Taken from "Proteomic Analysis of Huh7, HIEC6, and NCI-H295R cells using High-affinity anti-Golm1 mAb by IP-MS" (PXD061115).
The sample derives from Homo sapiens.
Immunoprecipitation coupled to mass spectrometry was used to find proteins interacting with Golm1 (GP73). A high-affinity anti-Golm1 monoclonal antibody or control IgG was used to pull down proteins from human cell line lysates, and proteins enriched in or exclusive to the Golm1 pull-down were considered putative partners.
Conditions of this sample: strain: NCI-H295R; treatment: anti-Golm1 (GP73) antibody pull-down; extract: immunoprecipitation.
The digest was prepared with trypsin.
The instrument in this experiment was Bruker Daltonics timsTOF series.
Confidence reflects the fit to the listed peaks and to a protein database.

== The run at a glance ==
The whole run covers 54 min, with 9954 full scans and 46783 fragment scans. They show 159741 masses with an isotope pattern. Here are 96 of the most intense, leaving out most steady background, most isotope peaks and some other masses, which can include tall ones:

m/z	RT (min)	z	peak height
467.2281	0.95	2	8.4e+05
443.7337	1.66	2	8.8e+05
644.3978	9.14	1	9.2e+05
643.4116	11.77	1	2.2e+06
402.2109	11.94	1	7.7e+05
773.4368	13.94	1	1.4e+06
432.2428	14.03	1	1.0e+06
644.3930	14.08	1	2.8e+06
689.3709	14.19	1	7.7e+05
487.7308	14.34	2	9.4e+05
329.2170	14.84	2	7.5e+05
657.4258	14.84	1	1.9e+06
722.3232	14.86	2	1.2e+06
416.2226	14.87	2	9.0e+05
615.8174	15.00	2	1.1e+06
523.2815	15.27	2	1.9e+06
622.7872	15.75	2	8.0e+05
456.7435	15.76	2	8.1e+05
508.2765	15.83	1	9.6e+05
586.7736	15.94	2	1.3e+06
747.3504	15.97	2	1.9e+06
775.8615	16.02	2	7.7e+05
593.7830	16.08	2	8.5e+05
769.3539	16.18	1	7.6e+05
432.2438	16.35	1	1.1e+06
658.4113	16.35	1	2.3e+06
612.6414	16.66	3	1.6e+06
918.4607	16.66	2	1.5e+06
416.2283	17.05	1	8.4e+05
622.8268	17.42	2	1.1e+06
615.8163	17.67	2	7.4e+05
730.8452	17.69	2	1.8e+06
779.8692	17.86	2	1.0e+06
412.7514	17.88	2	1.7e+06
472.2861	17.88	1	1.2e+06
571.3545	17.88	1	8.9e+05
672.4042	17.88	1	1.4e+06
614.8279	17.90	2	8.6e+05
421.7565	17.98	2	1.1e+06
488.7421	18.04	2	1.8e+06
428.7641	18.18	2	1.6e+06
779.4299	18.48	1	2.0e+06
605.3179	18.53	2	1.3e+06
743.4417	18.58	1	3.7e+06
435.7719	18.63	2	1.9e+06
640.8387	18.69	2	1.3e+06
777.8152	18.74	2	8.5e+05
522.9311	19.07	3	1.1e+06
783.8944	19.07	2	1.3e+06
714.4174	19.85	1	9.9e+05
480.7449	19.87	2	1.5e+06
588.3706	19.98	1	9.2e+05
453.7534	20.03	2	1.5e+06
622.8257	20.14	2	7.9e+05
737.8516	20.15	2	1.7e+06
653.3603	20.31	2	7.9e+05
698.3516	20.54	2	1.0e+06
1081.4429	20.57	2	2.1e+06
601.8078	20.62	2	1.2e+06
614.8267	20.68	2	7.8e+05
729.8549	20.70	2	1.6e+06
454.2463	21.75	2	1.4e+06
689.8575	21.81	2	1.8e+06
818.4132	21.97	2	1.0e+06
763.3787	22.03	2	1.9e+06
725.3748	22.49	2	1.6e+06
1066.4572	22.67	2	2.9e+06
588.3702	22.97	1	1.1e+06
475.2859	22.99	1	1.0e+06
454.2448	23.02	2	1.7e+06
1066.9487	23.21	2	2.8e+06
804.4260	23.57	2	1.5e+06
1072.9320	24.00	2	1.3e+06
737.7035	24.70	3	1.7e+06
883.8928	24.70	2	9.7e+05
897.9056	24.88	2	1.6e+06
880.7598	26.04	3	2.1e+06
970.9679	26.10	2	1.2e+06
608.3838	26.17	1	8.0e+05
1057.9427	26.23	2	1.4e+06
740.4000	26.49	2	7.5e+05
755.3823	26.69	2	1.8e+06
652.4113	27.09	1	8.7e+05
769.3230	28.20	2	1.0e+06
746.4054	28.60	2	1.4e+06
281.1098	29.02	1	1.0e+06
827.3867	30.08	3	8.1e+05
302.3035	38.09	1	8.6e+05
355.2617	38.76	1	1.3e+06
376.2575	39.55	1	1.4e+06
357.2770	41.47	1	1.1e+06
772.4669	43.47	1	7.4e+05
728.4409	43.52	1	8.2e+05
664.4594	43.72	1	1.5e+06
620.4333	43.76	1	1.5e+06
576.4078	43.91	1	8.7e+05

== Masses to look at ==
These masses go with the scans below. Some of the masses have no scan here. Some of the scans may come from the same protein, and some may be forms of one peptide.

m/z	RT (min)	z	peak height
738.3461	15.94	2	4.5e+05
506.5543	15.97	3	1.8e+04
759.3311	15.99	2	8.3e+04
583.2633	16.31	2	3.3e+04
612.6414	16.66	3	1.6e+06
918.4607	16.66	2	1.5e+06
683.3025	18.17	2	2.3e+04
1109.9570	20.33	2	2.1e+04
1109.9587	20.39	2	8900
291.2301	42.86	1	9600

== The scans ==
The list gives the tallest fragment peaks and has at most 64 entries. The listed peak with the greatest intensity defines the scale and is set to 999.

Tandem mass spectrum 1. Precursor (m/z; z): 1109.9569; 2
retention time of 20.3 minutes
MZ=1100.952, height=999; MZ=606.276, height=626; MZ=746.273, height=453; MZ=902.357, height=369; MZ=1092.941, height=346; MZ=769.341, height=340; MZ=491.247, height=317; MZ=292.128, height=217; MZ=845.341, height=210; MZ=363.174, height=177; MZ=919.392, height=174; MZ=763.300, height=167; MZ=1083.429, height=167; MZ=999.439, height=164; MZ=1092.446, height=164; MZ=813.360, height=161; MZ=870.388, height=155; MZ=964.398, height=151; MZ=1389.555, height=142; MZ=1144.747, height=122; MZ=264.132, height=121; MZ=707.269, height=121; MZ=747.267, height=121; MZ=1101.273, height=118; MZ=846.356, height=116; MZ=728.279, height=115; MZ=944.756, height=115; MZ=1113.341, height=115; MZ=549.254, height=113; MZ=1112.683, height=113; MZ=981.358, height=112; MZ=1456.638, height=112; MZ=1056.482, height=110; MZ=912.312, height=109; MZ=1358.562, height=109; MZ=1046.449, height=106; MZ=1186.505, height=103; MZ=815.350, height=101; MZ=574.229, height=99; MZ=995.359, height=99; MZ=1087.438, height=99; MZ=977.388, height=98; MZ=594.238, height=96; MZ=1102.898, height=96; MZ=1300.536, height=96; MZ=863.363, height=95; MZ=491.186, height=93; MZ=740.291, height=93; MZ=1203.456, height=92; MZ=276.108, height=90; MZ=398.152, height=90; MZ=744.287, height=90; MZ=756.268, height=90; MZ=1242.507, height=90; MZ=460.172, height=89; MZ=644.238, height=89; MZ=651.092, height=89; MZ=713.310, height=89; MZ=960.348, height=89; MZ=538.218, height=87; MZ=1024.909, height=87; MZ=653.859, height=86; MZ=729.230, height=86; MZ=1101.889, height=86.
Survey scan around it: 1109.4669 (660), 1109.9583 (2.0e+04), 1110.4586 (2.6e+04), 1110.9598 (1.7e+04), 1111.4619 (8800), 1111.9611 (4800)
Interpretation: QYANDNGVDGEWTYDD(+57.02)ATK (very weak)
Peak identities:
264.13,a2
292.13,b2
491.25,y4
574.23,b5-H2O
606.28,y5
746.27,b7-NH3
763.30,b7
769.34,y6
845.34,b8-NH3
863.36,y15-NH3 2+
870.39,y7
964.40,y17 2+
977.39,b9
1056.48,y8
1100.95,p-H2O 2+
1242.51,y10
1456.64,y12

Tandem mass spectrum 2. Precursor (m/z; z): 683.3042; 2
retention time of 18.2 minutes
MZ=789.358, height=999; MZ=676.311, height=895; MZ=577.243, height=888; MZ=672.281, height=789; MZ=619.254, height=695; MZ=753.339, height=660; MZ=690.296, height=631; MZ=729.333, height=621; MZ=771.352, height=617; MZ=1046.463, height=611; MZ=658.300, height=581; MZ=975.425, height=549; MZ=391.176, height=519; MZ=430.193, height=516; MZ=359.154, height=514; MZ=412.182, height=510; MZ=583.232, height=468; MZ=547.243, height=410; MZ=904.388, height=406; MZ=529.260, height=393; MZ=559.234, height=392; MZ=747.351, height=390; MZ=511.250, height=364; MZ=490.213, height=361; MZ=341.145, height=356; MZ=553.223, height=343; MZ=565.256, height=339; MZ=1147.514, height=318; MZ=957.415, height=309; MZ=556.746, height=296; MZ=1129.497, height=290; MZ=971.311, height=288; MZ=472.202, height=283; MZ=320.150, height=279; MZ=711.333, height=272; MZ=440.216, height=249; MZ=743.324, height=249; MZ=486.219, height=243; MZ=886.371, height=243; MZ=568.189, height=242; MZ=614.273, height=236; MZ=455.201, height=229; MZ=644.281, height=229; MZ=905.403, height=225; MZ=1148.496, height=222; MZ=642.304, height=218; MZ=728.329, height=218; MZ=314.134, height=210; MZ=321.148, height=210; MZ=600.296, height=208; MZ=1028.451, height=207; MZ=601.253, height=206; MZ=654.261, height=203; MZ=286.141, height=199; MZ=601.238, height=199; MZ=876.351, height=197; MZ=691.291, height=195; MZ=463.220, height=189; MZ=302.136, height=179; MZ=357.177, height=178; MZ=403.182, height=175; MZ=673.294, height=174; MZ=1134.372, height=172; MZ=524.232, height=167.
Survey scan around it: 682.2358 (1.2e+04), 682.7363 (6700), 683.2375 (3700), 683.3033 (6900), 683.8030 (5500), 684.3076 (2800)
Interpretation: GETTTEAVDAATAE (very strong)
Peak identities:
286.14,int. AVD
302.14,y3-H2O
320.15,y3
357.18,int. AVDA
359.15,int. DAAT
391.18,y4
403.18,int. TTEA
472.20,b5-H2O
490.21,b5
559.23,y6-H2O
577.24,y6
601.25,b6-H2O
619.25,b6
658.30,y7-H2O
672.28,b7-H2O
676.31,y7
690.30,b7
729.33,y8-H2O
747.35,y8
771.35,b8-H2O
789.36,b8
886.37,b9-H2O
904.39,b9
957.42,b10-H2O
975.43,b10
1028.45,b11-H2O
1046.46,b11
1129.50,b12-H2O
1147.51,b12

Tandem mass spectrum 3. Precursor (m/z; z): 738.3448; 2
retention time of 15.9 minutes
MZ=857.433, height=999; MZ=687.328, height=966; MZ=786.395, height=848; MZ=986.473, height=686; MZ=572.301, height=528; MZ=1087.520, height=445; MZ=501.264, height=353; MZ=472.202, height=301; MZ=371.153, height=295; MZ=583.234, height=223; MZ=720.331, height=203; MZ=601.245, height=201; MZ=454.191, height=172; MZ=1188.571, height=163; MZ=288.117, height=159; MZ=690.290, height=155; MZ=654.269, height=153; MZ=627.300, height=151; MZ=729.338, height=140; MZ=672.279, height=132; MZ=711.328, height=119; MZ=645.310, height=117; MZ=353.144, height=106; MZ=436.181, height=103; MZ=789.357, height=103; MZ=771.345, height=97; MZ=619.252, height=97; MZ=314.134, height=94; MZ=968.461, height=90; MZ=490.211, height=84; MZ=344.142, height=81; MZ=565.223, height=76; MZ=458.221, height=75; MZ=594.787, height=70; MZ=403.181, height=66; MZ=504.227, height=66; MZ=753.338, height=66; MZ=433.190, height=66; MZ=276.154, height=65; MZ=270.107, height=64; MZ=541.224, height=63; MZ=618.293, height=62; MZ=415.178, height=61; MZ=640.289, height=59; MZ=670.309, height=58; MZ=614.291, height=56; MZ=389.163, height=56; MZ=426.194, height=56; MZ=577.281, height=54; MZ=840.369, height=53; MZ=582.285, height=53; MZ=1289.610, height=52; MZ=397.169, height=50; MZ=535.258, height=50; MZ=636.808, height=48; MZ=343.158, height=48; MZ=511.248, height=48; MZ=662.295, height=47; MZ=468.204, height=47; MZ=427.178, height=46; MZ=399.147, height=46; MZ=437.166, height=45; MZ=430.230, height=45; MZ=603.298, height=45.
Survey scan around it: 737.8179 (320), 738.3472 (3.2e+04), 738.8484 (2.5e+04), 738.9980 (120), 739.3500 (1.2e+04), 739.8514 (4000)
Compared with scan 2, this peptide measures about 110.08 Da heavier. Recurring here: scan 2's b5, b6, b7 and b8. Moved by the same mass: scan 2's y3 to 430.23 (y4 here), y4 to 501.26 (y5 here), y6 to 687.33 (y7 here), y7 to 786.40 (y8 here), y8 to 857.43 (y9 here).
Interpretation: GETTTEAVDAAT(-18.01)AEK (moderate) or GETTTEAVDAATAE(-18.01)K (very weak)
Too few site-determining ions to place the modification firmly.
Peak identities for the leading candidate:
270.11,b3-H2O
276.15,y2
288.12,b3
371.15,b4-H2O
389.16,b4
403.18,int. TTEA
415.18,int. EAVD
430.23,y4
433.19,int. ETTT
472.20,b5-H2O
490.21,b5
501.26,y5
535.26,y11-H2O 2+
572.30,y6
594.79,y12 2+
601.25,b6-H2O
619.25,b6
645.31,y13 2+
662.30,a7
672.28,b7-H2O
687.33,y7
690.29,b7
729.34,p-H2O 2+
771.35,b8-H2O
786.40,y8
789.36,b8
857.43,y9
968.46,y10-H2O
986.47,y10
1087.52,y11
1188.57,y12
1289.61,y13

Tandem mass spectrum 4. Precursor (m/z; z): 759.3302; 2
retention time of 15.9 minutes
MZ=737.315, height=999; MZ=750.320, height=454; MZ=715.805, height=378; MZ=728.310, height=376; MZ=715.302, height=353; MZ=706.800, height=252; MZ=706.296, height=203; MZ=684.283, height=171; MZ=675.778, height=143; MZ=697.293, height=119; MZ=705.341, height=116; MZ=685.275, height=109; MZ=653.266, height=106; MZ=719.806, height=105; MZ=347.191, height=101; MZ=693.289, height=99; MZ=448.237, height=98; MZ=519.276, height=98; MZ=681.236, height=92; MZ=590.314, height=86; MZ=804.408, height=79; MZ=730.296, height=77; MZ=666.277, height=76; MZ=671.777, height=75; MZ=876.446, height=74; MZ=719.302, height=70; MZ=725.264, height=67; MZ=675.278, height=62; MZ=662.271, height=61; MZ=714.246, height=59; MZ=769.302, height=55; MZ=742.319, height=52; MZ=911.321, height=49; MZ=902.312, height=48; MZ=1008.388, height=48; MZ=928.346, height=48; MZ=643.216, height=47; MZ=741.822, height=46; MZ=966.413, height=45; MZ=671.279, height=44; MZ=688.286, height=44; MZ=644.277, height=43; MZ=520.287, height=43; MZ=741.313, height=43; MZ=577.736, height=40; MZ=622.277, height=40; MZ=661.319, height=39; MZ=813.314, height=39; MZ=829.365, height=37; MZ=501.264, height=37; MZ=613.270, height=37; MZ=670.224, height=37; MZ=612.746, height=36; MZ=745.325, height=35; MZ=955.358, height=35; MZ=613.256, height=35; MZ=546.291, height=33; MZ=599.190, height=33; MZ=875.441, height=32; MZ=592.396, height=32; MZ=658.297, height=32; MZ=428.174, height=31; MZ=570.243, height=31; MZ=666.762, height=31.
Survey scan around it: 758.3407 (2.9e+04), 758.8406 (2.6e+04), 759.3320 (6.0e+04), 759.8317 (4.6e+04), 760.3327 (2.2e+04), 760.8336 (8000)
Interpretation: GETTTEAVDAATAEK with an aluminium ion in place of three protons (+23.958 Da) (unlocalised) (strong)
Peak identities:
347.19,y3
448.24,y4
501.26,y5-H2O
519.28,y5
590.31,y6
643.22,b6
705.34,y7
714.25,b7
750.32,p-H2O 2+
804.41,y8
813.31,b8
875.44,y9
928.35,b9

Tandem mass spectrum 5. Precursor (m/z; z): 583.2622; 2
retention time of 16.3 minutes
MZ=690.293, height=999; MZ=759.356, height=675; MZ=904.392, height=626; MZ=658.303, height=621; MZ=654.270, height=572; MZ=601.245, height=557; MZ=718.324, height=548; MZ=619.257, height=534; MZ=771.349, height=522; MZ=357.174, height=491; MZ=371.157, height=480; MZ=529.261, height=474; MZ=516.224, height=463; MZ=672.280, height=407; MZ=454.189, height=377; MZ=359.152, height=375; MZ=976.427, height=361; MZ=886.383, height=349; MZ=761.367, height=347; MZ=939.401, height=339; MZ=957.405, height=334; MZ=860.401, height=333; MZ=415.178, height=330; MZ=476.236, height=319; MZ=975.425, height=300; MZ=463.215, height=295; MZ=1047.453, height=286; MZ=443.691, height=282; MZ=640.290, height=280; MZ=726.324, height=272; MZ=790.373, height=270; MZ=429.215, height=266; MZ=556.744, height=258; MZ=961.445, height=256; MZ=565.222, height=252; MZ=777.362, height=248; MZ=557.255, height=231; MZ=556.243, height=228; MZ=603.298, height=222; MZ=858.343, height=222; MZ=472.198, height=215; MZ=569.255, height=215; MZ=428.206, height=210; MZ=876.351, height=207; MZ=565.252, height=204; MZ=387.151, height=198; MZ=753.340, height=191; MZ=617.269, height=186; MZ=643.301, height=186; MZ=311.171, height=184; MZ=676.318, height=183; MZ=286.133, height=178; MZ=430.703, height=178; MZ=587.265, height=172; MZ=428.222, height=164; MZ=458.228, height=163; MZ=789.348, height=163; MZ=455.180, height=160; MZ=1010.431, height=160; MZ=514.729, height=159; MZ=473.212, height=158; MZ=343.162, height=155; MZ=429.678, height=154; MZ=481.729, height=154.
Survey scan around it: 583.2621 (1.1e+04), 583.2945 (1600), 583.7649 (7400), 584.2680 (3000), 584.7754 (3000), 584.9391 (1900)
Against scan 2, the neutral mass is about 200.08 Da lighter. Recurring here: scan 2's b6, b7, b9 and b10. Shifted by that mass: that scan's y7 to 476.24 (y5 here).
Interpretation: GETTTEAVDAAT (very strong)
Peak identities:
357.17,int. AVDA
359.15,y4-H2O
371.16,b4-H2O
458.23,y5-H2O
472.20,b5-H2O
476.24,y5
529.26,y6-H2O
601.25,b6-H2O
619.26,b6
658.30,y7-H2O
672.28,b7-H2O
676.32,y7
690.29,b7
759.36,y8-H2O
771.35,b8-H2O
777.36,y8
860.40,y9-H2O
886.38,b9-H2O
904.39,b9
957.41,b10-H2O
961.45,y10-H2O
975.43,b10
976.43,b10 13C

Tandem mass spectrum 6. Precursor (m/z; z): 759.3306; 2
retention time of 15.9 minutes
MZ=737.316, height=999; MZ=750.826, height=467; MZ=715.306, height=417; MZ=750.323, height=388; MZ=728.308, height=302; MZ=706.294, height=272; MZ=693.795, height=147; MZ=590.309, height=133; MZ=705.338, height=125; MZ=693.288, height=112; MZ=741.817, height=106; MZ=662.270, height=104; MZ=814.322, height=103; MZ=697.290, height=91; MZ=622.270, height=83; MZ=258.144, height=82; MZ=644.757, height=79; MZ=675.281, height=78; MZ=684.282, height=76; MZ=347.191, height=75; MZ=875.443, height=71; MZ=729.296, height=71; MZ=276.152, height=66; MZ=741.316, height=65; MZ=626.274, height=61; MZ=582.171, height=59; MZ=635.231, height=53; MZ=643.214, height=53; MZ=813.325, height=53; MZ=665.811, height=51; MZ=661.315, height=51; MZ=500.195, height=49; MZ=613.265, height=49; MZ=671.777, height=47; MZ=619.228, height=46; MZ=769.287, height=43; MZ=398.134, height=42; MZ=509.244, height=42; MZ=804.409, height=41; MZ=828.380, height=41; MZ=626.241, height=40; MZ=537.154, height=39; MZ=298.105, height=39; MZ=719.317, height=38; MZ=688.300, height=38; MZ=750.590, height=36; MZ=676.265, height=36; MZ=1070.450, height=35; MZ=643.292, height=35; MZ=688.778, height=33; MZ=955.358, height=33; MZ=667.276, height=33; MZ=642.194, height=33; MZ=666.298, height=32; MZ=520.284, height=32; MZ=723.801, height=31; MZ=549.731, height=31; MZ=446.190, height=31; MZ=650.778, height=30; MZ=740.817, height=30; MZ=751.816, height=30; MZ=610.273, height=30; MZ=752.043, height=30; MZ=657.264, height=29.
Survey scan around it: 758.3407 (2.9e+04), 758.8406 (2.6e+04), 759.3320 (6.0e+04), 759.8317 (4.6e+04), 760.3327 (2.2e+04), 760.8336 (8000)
The same precursor as scan 4 and at about the same time. A modification may sit on another residue here, which would move the fragments between the two sites. The peaks in common include scan 4's b6, b8, y3, y6, y7, y8 and y9.
Interpretation: GETTTEAVDAATAEK with an aluminium ion in place of three protons (+23.958 Da) (unlocalised) (moderate)
Peak identities:
258.14,y2-H2O
276.15,y2
347.19,y3
590.31,y6
643.21,b6
666.30,y13 2+
705.34,y7
750.32,p-H2O 2+
750.83,p-NH3 2+
804.41,y8
813.33,b8
875.44,y9

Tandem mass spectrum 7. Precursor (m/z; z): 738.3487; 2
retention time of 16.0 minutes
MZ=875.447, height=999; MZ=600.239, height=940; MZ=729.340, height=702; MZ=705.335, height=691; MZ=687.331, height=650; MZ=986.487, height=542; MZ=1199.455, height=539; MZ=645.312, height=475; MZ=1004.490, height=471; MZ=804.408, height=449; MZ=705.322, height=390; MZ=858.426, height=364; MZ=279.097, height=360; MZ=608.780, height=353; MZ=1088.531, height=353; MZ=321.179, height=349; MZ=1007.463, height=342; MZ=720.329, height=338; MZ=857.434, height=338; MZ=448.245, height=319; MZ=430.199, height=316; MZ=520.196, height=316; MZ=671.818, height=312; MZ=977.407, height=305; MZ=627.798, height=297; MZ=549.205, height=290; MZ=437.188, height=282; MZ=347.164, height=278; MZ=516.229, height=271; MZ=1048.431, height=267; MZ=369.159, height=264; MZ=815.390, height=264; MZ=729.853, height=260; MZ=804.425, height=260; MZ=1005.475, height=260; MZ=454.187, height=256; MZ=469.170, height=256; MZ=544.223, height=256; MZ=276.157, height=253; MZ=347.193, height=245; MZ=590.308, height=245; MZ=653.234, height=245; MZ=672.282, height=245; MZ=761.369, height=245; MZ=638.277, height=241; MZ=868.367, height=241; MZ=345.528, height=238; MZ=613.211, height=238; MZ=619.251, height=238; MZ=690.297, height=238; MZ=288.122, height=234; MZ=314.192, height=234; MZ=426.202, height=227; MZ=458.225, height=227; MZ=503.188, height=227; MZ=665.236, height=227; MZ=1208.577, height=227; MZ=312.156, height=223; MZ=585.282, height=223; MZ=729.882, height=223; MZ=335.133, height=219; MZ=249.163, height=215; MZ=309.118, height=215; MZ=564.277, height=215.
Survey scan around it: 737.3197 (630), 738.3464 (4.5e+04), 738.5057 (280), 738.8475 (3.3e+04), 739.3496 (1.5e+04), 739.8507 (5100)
Interpretation: GETT(-18.01)TEAVDAATAEK (weak) or GETTT(-18.01)EAVDAATAEK (weak) or GET(-18.01)TTEAVDAATAEK (very weak)
Too few site-determining ions to place the modification firmly.
Peak identities for the leading candidate:
276.16,y2
288.12,b3
347.19,y3
448.25,y4
454.19,b5-H2O
590.31,y6
645.31,y13 2+
672.28,b7
687.33,y7-H2O
705.34,y7
729.34,p-H2O 2+
804.41,y8
857.43,y9-H2O
858.43,y9-NH3
868.37,b9-H2O
875.45,y9
986.49,y10-H2O
1004.49,y10
1088.53,y11-NH3

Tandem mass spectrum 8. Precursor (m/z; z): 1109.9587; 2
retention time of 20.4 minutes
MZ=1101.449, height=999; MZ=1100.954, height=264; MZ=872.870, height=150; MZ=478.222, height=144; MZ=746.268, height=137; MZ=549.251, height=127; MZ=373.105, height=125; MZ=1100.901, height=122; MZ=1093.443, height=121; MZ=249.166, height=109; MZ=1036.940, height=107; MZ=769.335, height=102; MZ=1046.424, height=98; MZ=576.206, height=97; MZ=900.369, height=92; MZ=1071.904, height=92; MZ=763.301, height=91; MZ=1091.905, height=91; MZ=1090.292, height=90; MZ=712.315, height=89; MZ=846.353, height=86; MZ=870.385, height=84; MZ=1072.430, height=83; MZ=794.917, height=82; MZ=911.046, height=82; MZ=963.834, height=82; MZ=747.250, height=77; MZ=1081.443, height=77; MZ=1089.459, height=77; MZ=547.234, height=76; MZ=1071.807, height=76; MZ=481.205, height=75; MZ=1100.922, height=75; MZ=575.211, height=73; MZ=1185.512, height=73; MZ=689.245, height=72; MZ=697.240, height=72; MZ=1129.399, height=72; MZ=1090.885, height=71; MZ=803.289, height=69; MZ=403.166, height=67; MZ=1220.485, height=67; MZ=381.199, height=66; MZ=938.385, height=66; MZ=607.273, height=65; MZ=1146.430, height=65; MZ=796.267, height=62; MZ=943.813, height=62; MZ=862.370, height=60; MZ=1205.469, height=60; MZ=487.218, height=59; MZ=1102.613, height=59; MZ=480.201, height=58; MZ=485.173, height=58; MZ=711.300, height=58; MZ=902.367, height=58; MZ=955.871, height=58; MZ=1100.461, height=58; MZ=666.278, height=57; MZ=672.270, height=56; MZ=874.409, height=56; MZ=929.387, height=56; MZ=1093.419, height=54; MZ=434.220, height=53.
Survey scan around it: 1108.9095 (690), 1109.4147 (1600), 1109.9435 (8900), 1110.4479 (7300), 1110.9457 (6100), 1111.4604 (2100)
Interpretation: QYANDNGVD(+57.02)GEWTYDDATK (very weak) or (+57.02)-QYANDNGVDGEWTYDDATK (very weak) or QYANDNGVDGE(+57.02)WTYDDATK (very weak)
Too few site-determining ions to place the modification firmly.
Peak identities for the leading candidate:
434.22,y4
549.25,y5
575.21,b5-NH3
689.25,b6-NH3
712.32,y6
746.27,b7-NH3
763.30,b7
862.37,b8
1036.94,y18-H2O 2+
1100.95,p-H2O 2+
1101.45,p-NH3 2+
1185.51,y10
1220.49,b11

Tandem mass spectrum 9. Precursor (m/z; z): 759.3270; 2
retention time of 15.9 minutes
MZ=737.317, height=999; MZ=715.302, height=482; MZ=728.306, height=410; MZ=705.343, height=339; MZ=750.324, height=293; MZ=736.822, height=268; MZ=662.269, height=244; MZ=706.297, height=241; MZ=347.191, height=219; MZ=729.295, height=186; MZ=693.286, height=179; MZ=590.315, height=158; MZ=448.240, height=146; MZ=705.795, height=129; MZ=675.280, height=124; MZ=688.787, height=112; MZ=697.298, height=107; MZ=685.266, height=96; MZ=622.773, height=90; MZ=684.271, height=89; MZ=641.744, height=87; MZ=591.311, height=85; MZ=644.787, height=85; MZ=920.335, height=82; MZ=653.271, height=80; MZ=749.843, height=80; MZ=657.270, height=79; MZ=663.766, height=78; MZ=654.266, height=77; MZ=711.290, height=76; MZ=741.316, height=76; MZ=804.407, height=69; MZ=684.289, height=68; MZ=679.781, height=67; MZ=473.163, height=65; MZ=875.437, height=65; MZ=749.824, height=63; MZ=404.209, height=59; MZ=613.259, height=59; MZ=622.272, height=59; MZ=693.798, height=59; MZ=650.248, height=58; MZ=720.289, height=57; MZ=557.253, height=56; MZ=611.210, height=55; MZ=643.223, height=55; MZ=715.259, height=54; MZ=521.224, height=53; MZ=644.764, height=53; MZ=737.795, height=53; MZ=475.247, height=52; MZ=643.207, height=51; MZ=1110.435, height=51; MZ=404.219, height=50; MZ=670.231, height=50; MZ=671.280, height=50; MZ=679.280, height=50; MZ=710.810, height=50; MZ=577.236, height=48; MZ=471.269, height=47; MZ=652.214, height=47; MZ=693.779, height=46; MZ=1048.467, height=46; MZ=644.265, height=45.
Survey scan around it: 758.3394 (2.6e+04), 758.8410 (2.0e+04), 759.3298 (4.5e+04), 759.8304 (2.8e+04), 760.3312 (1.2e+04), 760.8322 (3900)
Interpretation: GETTTEAVDAATAEK + an aluminium ion in place of three protons (+23.958 Da) (site open) (weak)
Peak identities:
347.19,y3
448.24,y4
590.32,y6
643.21,b6
705.34,y7
750.32,p-H2O 2+
804.41,y8
875.44,y9

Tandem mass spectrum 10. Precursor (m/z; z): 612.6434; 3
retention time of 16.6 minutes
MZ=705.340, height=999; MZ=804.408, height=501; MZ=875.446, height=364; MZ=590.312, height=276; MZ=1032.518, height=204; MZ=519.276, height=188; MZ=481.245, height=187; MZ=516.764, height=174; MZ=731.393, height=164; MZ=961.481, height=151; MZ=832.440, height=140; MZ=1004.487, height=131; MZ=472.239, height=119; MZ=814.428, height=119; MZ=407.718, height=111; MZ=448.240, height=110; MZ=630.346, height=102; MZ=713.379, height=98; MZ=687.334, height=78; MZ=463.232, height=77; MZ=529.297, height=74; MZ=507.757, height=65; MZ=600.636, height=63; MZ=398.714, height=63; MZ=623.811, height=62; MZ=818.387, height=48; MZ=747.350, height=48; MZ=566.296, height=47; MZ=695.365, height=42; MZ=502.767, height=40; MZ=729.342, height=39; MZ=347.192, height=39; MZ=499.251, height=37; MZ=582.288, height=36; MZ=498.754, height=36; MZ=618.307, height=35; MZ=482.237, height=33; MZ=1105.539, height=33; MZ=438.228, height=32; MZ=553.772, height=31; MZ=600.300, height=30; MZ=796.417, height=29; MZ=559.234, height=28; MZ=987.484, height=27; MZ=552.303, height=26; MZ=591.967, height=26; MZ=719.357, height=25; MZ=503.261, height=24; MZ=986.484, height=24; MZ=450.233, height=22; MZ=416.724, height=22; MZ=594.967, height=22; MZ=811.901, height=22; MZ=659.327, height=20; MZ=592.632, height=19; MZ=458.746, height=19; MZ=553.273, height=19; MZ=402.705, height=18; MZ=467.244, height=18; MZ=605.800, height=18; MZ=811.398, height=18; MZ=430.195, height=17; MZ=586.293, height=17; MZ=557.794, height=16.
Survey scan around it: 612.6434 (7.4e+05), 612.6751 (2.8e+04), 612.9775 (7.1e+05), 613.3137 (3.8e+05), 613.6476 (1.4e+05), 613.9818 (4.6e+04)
Relative to scan 4, the neutral mass is about 318.26 Da heavier. The peaks in common include scan 4's y3, y4, y5, y6, y7, y8 and y9. Moved by the same mass: scan 4's b6 to 961.48 (b9 here), b7 to 1032.52 (b10 here).
Interpretation: TLKGETTTEAVDAATAEK (very strong)
Peak identities:
347.19,y3
402.71,y8 2+
407.72,b8-H2O 2+
416.72,b8 2+
438.23,y9 2+
448.24,y4
472.24,b9-H2O 2+
481.25,b9 2+
507.76,b10-H2O 2+
516.76,b10 2+
519.28,y5
529.30,b5
553.27,y11 2+
566.30,b11 2+
590.31,y6
623.81,b12 2+
630.35,b6
659.33,b13 2+
687.33,y7-H2O
705.34,y7
713.38,b7-H2O
731.39,b7
747.35,y15 2+
804.41,y8
811.40,y16 2+
811.90,y16 2+ 13C
814.43,b8-H2O
832.44,b8
875.45,y9
961.48,b9
986.48,y10-H2O
987.48,y10-H2O 13C
1004.49,y10
1032.52,b10
1105.54,y11

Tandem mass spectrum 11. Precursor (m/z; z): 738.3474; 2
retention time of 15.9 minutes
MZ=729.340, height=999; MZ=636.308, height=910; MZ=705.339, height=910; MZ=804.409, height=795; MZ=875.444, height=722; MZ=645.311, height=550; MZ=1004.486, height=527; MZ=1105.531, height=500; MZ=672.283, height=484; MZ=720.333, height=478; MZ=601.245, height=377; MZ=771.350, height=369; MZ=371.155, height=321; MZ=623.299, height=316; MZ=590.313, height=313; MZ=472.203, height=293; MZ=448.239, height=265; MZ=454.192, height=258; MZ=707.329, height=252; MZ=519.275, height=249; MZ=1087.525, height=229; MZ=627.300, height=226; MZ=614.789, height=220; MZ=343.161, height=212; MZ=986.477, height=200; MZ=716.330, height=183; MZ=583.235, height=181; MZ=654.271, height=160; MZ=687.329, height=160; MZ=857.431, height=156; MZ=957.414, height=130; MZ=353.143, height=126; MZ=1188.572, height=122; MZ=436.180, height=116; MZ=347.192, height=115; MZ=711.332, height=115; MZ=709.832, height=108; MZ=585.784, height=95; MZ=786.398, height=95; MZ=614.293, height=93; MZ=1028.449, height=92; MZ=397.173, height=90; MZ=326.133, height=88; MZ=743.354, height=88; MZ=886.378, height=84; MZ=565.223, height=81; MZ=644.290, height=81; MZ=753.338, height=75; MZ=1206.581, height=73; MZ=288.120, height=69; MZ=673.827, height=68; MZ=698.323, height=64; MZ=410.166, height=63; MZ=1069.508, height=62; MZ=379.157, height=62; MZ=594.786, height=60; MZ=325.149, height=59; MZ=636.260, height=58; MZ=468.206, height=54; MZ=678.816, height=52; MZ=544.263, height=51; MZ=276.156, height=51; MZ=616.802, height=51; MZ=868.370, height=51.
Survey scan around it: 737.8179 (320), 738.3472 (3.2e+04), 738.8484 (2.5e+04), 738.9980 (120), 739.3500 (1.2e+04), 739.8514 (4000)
Relative to scan 4, the neutral mass is about 41.97 Da lighter. The peaks in common include that scan's y3, y4, y5, y6, y7, y8 and y9. Moved by the same mass: that scan's b6 to 601.25, b7 to 672.28, b8 to 771.35, b9 to 886.38.
Interpretation: GETT(-18.01)TEAVDAATAEK (moderate) or GETTT(-18.01)EAVDAATAEK (very weak) or GET(-18.01)TTEAVDAATAEK (very weak)
Too few site-determining ions to place the modification firmly.
Peak identities for the leading candidate:
276.16,y2
288.12,b3
343.16,a4
347.19,y3
353.14,b4-H2O
371.16,b4
448.24,y4
454.19,b5-H2O
472.20,b5
519.28,y5
544.26,y11-H2O 2+
583.24,b6-H2O
585.78,y12-H2O 2+
590.31,y6
594.79,y12 2+
601.25,b6
636.31,y13-H2O 2+
644.29,a7
645.31,y13 2+
654.27,b7-H2O
672.28,b7
687.33,y7-H2O
705.34,y7
709.83,y14 2+
729.34,p-H2O 2+
743.35,a8
753.34,b8-H2O
771.35,b8
786.40,y8-H2O
804.41,y8
857.43,y9-H2O
868.37,b9-H2O
875.44,y9
886.38,b9
957.41,b10
986.48,y10-H2O
1004.49,y10
1028.45,b11
1087.53,y11-H2O
1105.53,y11
1188.57,y12

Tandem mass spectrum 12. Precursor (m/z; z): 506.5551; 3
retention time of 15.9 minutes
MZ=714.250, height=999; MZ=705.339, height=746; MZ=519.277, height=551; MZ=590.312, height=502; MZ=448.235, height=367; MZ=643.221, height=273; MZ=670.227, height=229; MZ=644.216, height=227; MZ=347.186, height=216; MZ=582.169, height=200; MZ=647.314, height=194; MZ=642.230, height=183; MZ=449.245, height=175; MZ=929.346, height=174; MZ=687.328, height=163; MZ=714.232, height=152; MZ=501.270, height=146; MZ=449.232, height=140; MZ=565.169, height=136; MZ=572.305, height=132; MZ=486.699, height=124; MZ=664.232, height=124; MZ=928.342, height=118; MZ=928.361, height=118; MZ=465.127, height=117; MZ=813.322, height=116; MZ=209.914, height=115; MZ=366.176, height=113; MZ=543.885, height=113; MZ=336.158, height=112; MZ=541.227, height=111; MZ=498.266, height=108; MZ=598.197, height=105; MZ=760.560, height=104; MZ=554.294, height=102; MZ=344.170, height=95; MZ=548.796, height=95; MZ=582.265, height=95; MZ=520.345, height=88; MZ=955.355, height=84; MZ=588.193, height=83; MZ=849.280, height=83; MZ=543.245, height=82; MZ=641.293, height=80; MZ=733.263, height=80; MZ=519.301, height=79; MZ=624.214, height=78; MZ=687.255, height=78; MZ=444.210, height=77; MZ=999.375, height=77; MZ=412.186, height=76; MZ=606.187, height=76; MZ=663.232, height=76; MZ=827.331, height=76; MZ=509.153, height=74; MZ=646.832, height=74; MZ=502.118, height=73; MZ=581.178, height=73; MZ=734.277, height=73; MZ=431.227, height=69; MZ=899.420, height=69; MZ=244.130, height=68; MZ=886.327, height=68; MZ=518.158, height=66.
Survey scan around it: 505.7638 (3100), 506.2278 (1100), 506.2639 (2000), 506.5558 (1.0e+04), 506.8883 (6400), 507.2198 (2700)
The same neutral mass as scan 4, in a different charge state and at about the same time. Shared peaks include scan 4's b7, b8, b9, y3, y4, y5, y6 and y7.
Interpretation: GETTTEAVDAATAEK and an aluminium ion in place of three protons (+23.958 Da), position not fixed by the fragments (strong)
Peak identities:
244.13,int. AAT
344.17,y7-H2O 2+
347.19,y3
448.24,y4
501.27,y5-H2O
519.28,y5
572.31,y6-H2O
590.31,y6
643.22,b6
687.33,y7-H2O
705.34,y7
714.25,b7
813.32,b8
928.34,b9
999.38,b10

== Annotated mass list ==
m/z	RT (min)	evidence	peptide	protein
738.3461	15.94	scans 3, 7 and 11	GETTTEAVDAAT(-18.01)AEK (site uncertain)	spg of Streptococcus sp., a contaminant
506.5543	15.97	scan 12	GETTTEAVDAATAEK + an aluminium ion in place of three protons (+23.958 Da) (site open)	spg of Streptococcus sp., a contaminant
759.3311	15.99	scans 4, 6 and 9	GETTTEAVDAATAEK, carrying an aluminium ion in place of three protons (+23.958 Da) at an undetermined site	spg of Streptococcus sp., a contaminant
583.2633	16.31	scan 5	GETTTEAVDAAT	spg of Streptococcus sp., a contaminant
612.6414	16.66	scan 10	TLKGETTTEAVDAATAEK	spg of Streptococcus sp., a contaminant
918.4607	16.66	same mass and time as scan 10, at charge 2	TLKGETTTEAVDAATAEK	spg of Streptococcus sp., a contaminant
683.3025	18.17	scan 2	GETTTEAVDAATAE	spg of Streptococcus sp., a contaminant
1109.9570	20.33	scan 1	QYANDNGVDGEWTYDD(+57.02)ATK (only a guess)	spg of Streptococcus sp., a contaminant, if the peptide is right
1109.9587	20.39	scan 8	QYANDNGVD(+57.02)GEWTYDDATK (only a guess)	spg of Streptococcus sp., a contaminant, if the peptide is right
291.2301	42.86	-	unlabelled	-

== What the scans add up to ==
- Scans 2, 3, 4, 5, 7, 10, 11 and 12: 4 peptides of Immunoglobulin G-binding protein G (spg, P06654, Streptococcus sp.), a common contaminant. These scans cover residues 237-254 of its 448 residues. Scans 1, 6, 8 and 9 may belong here too.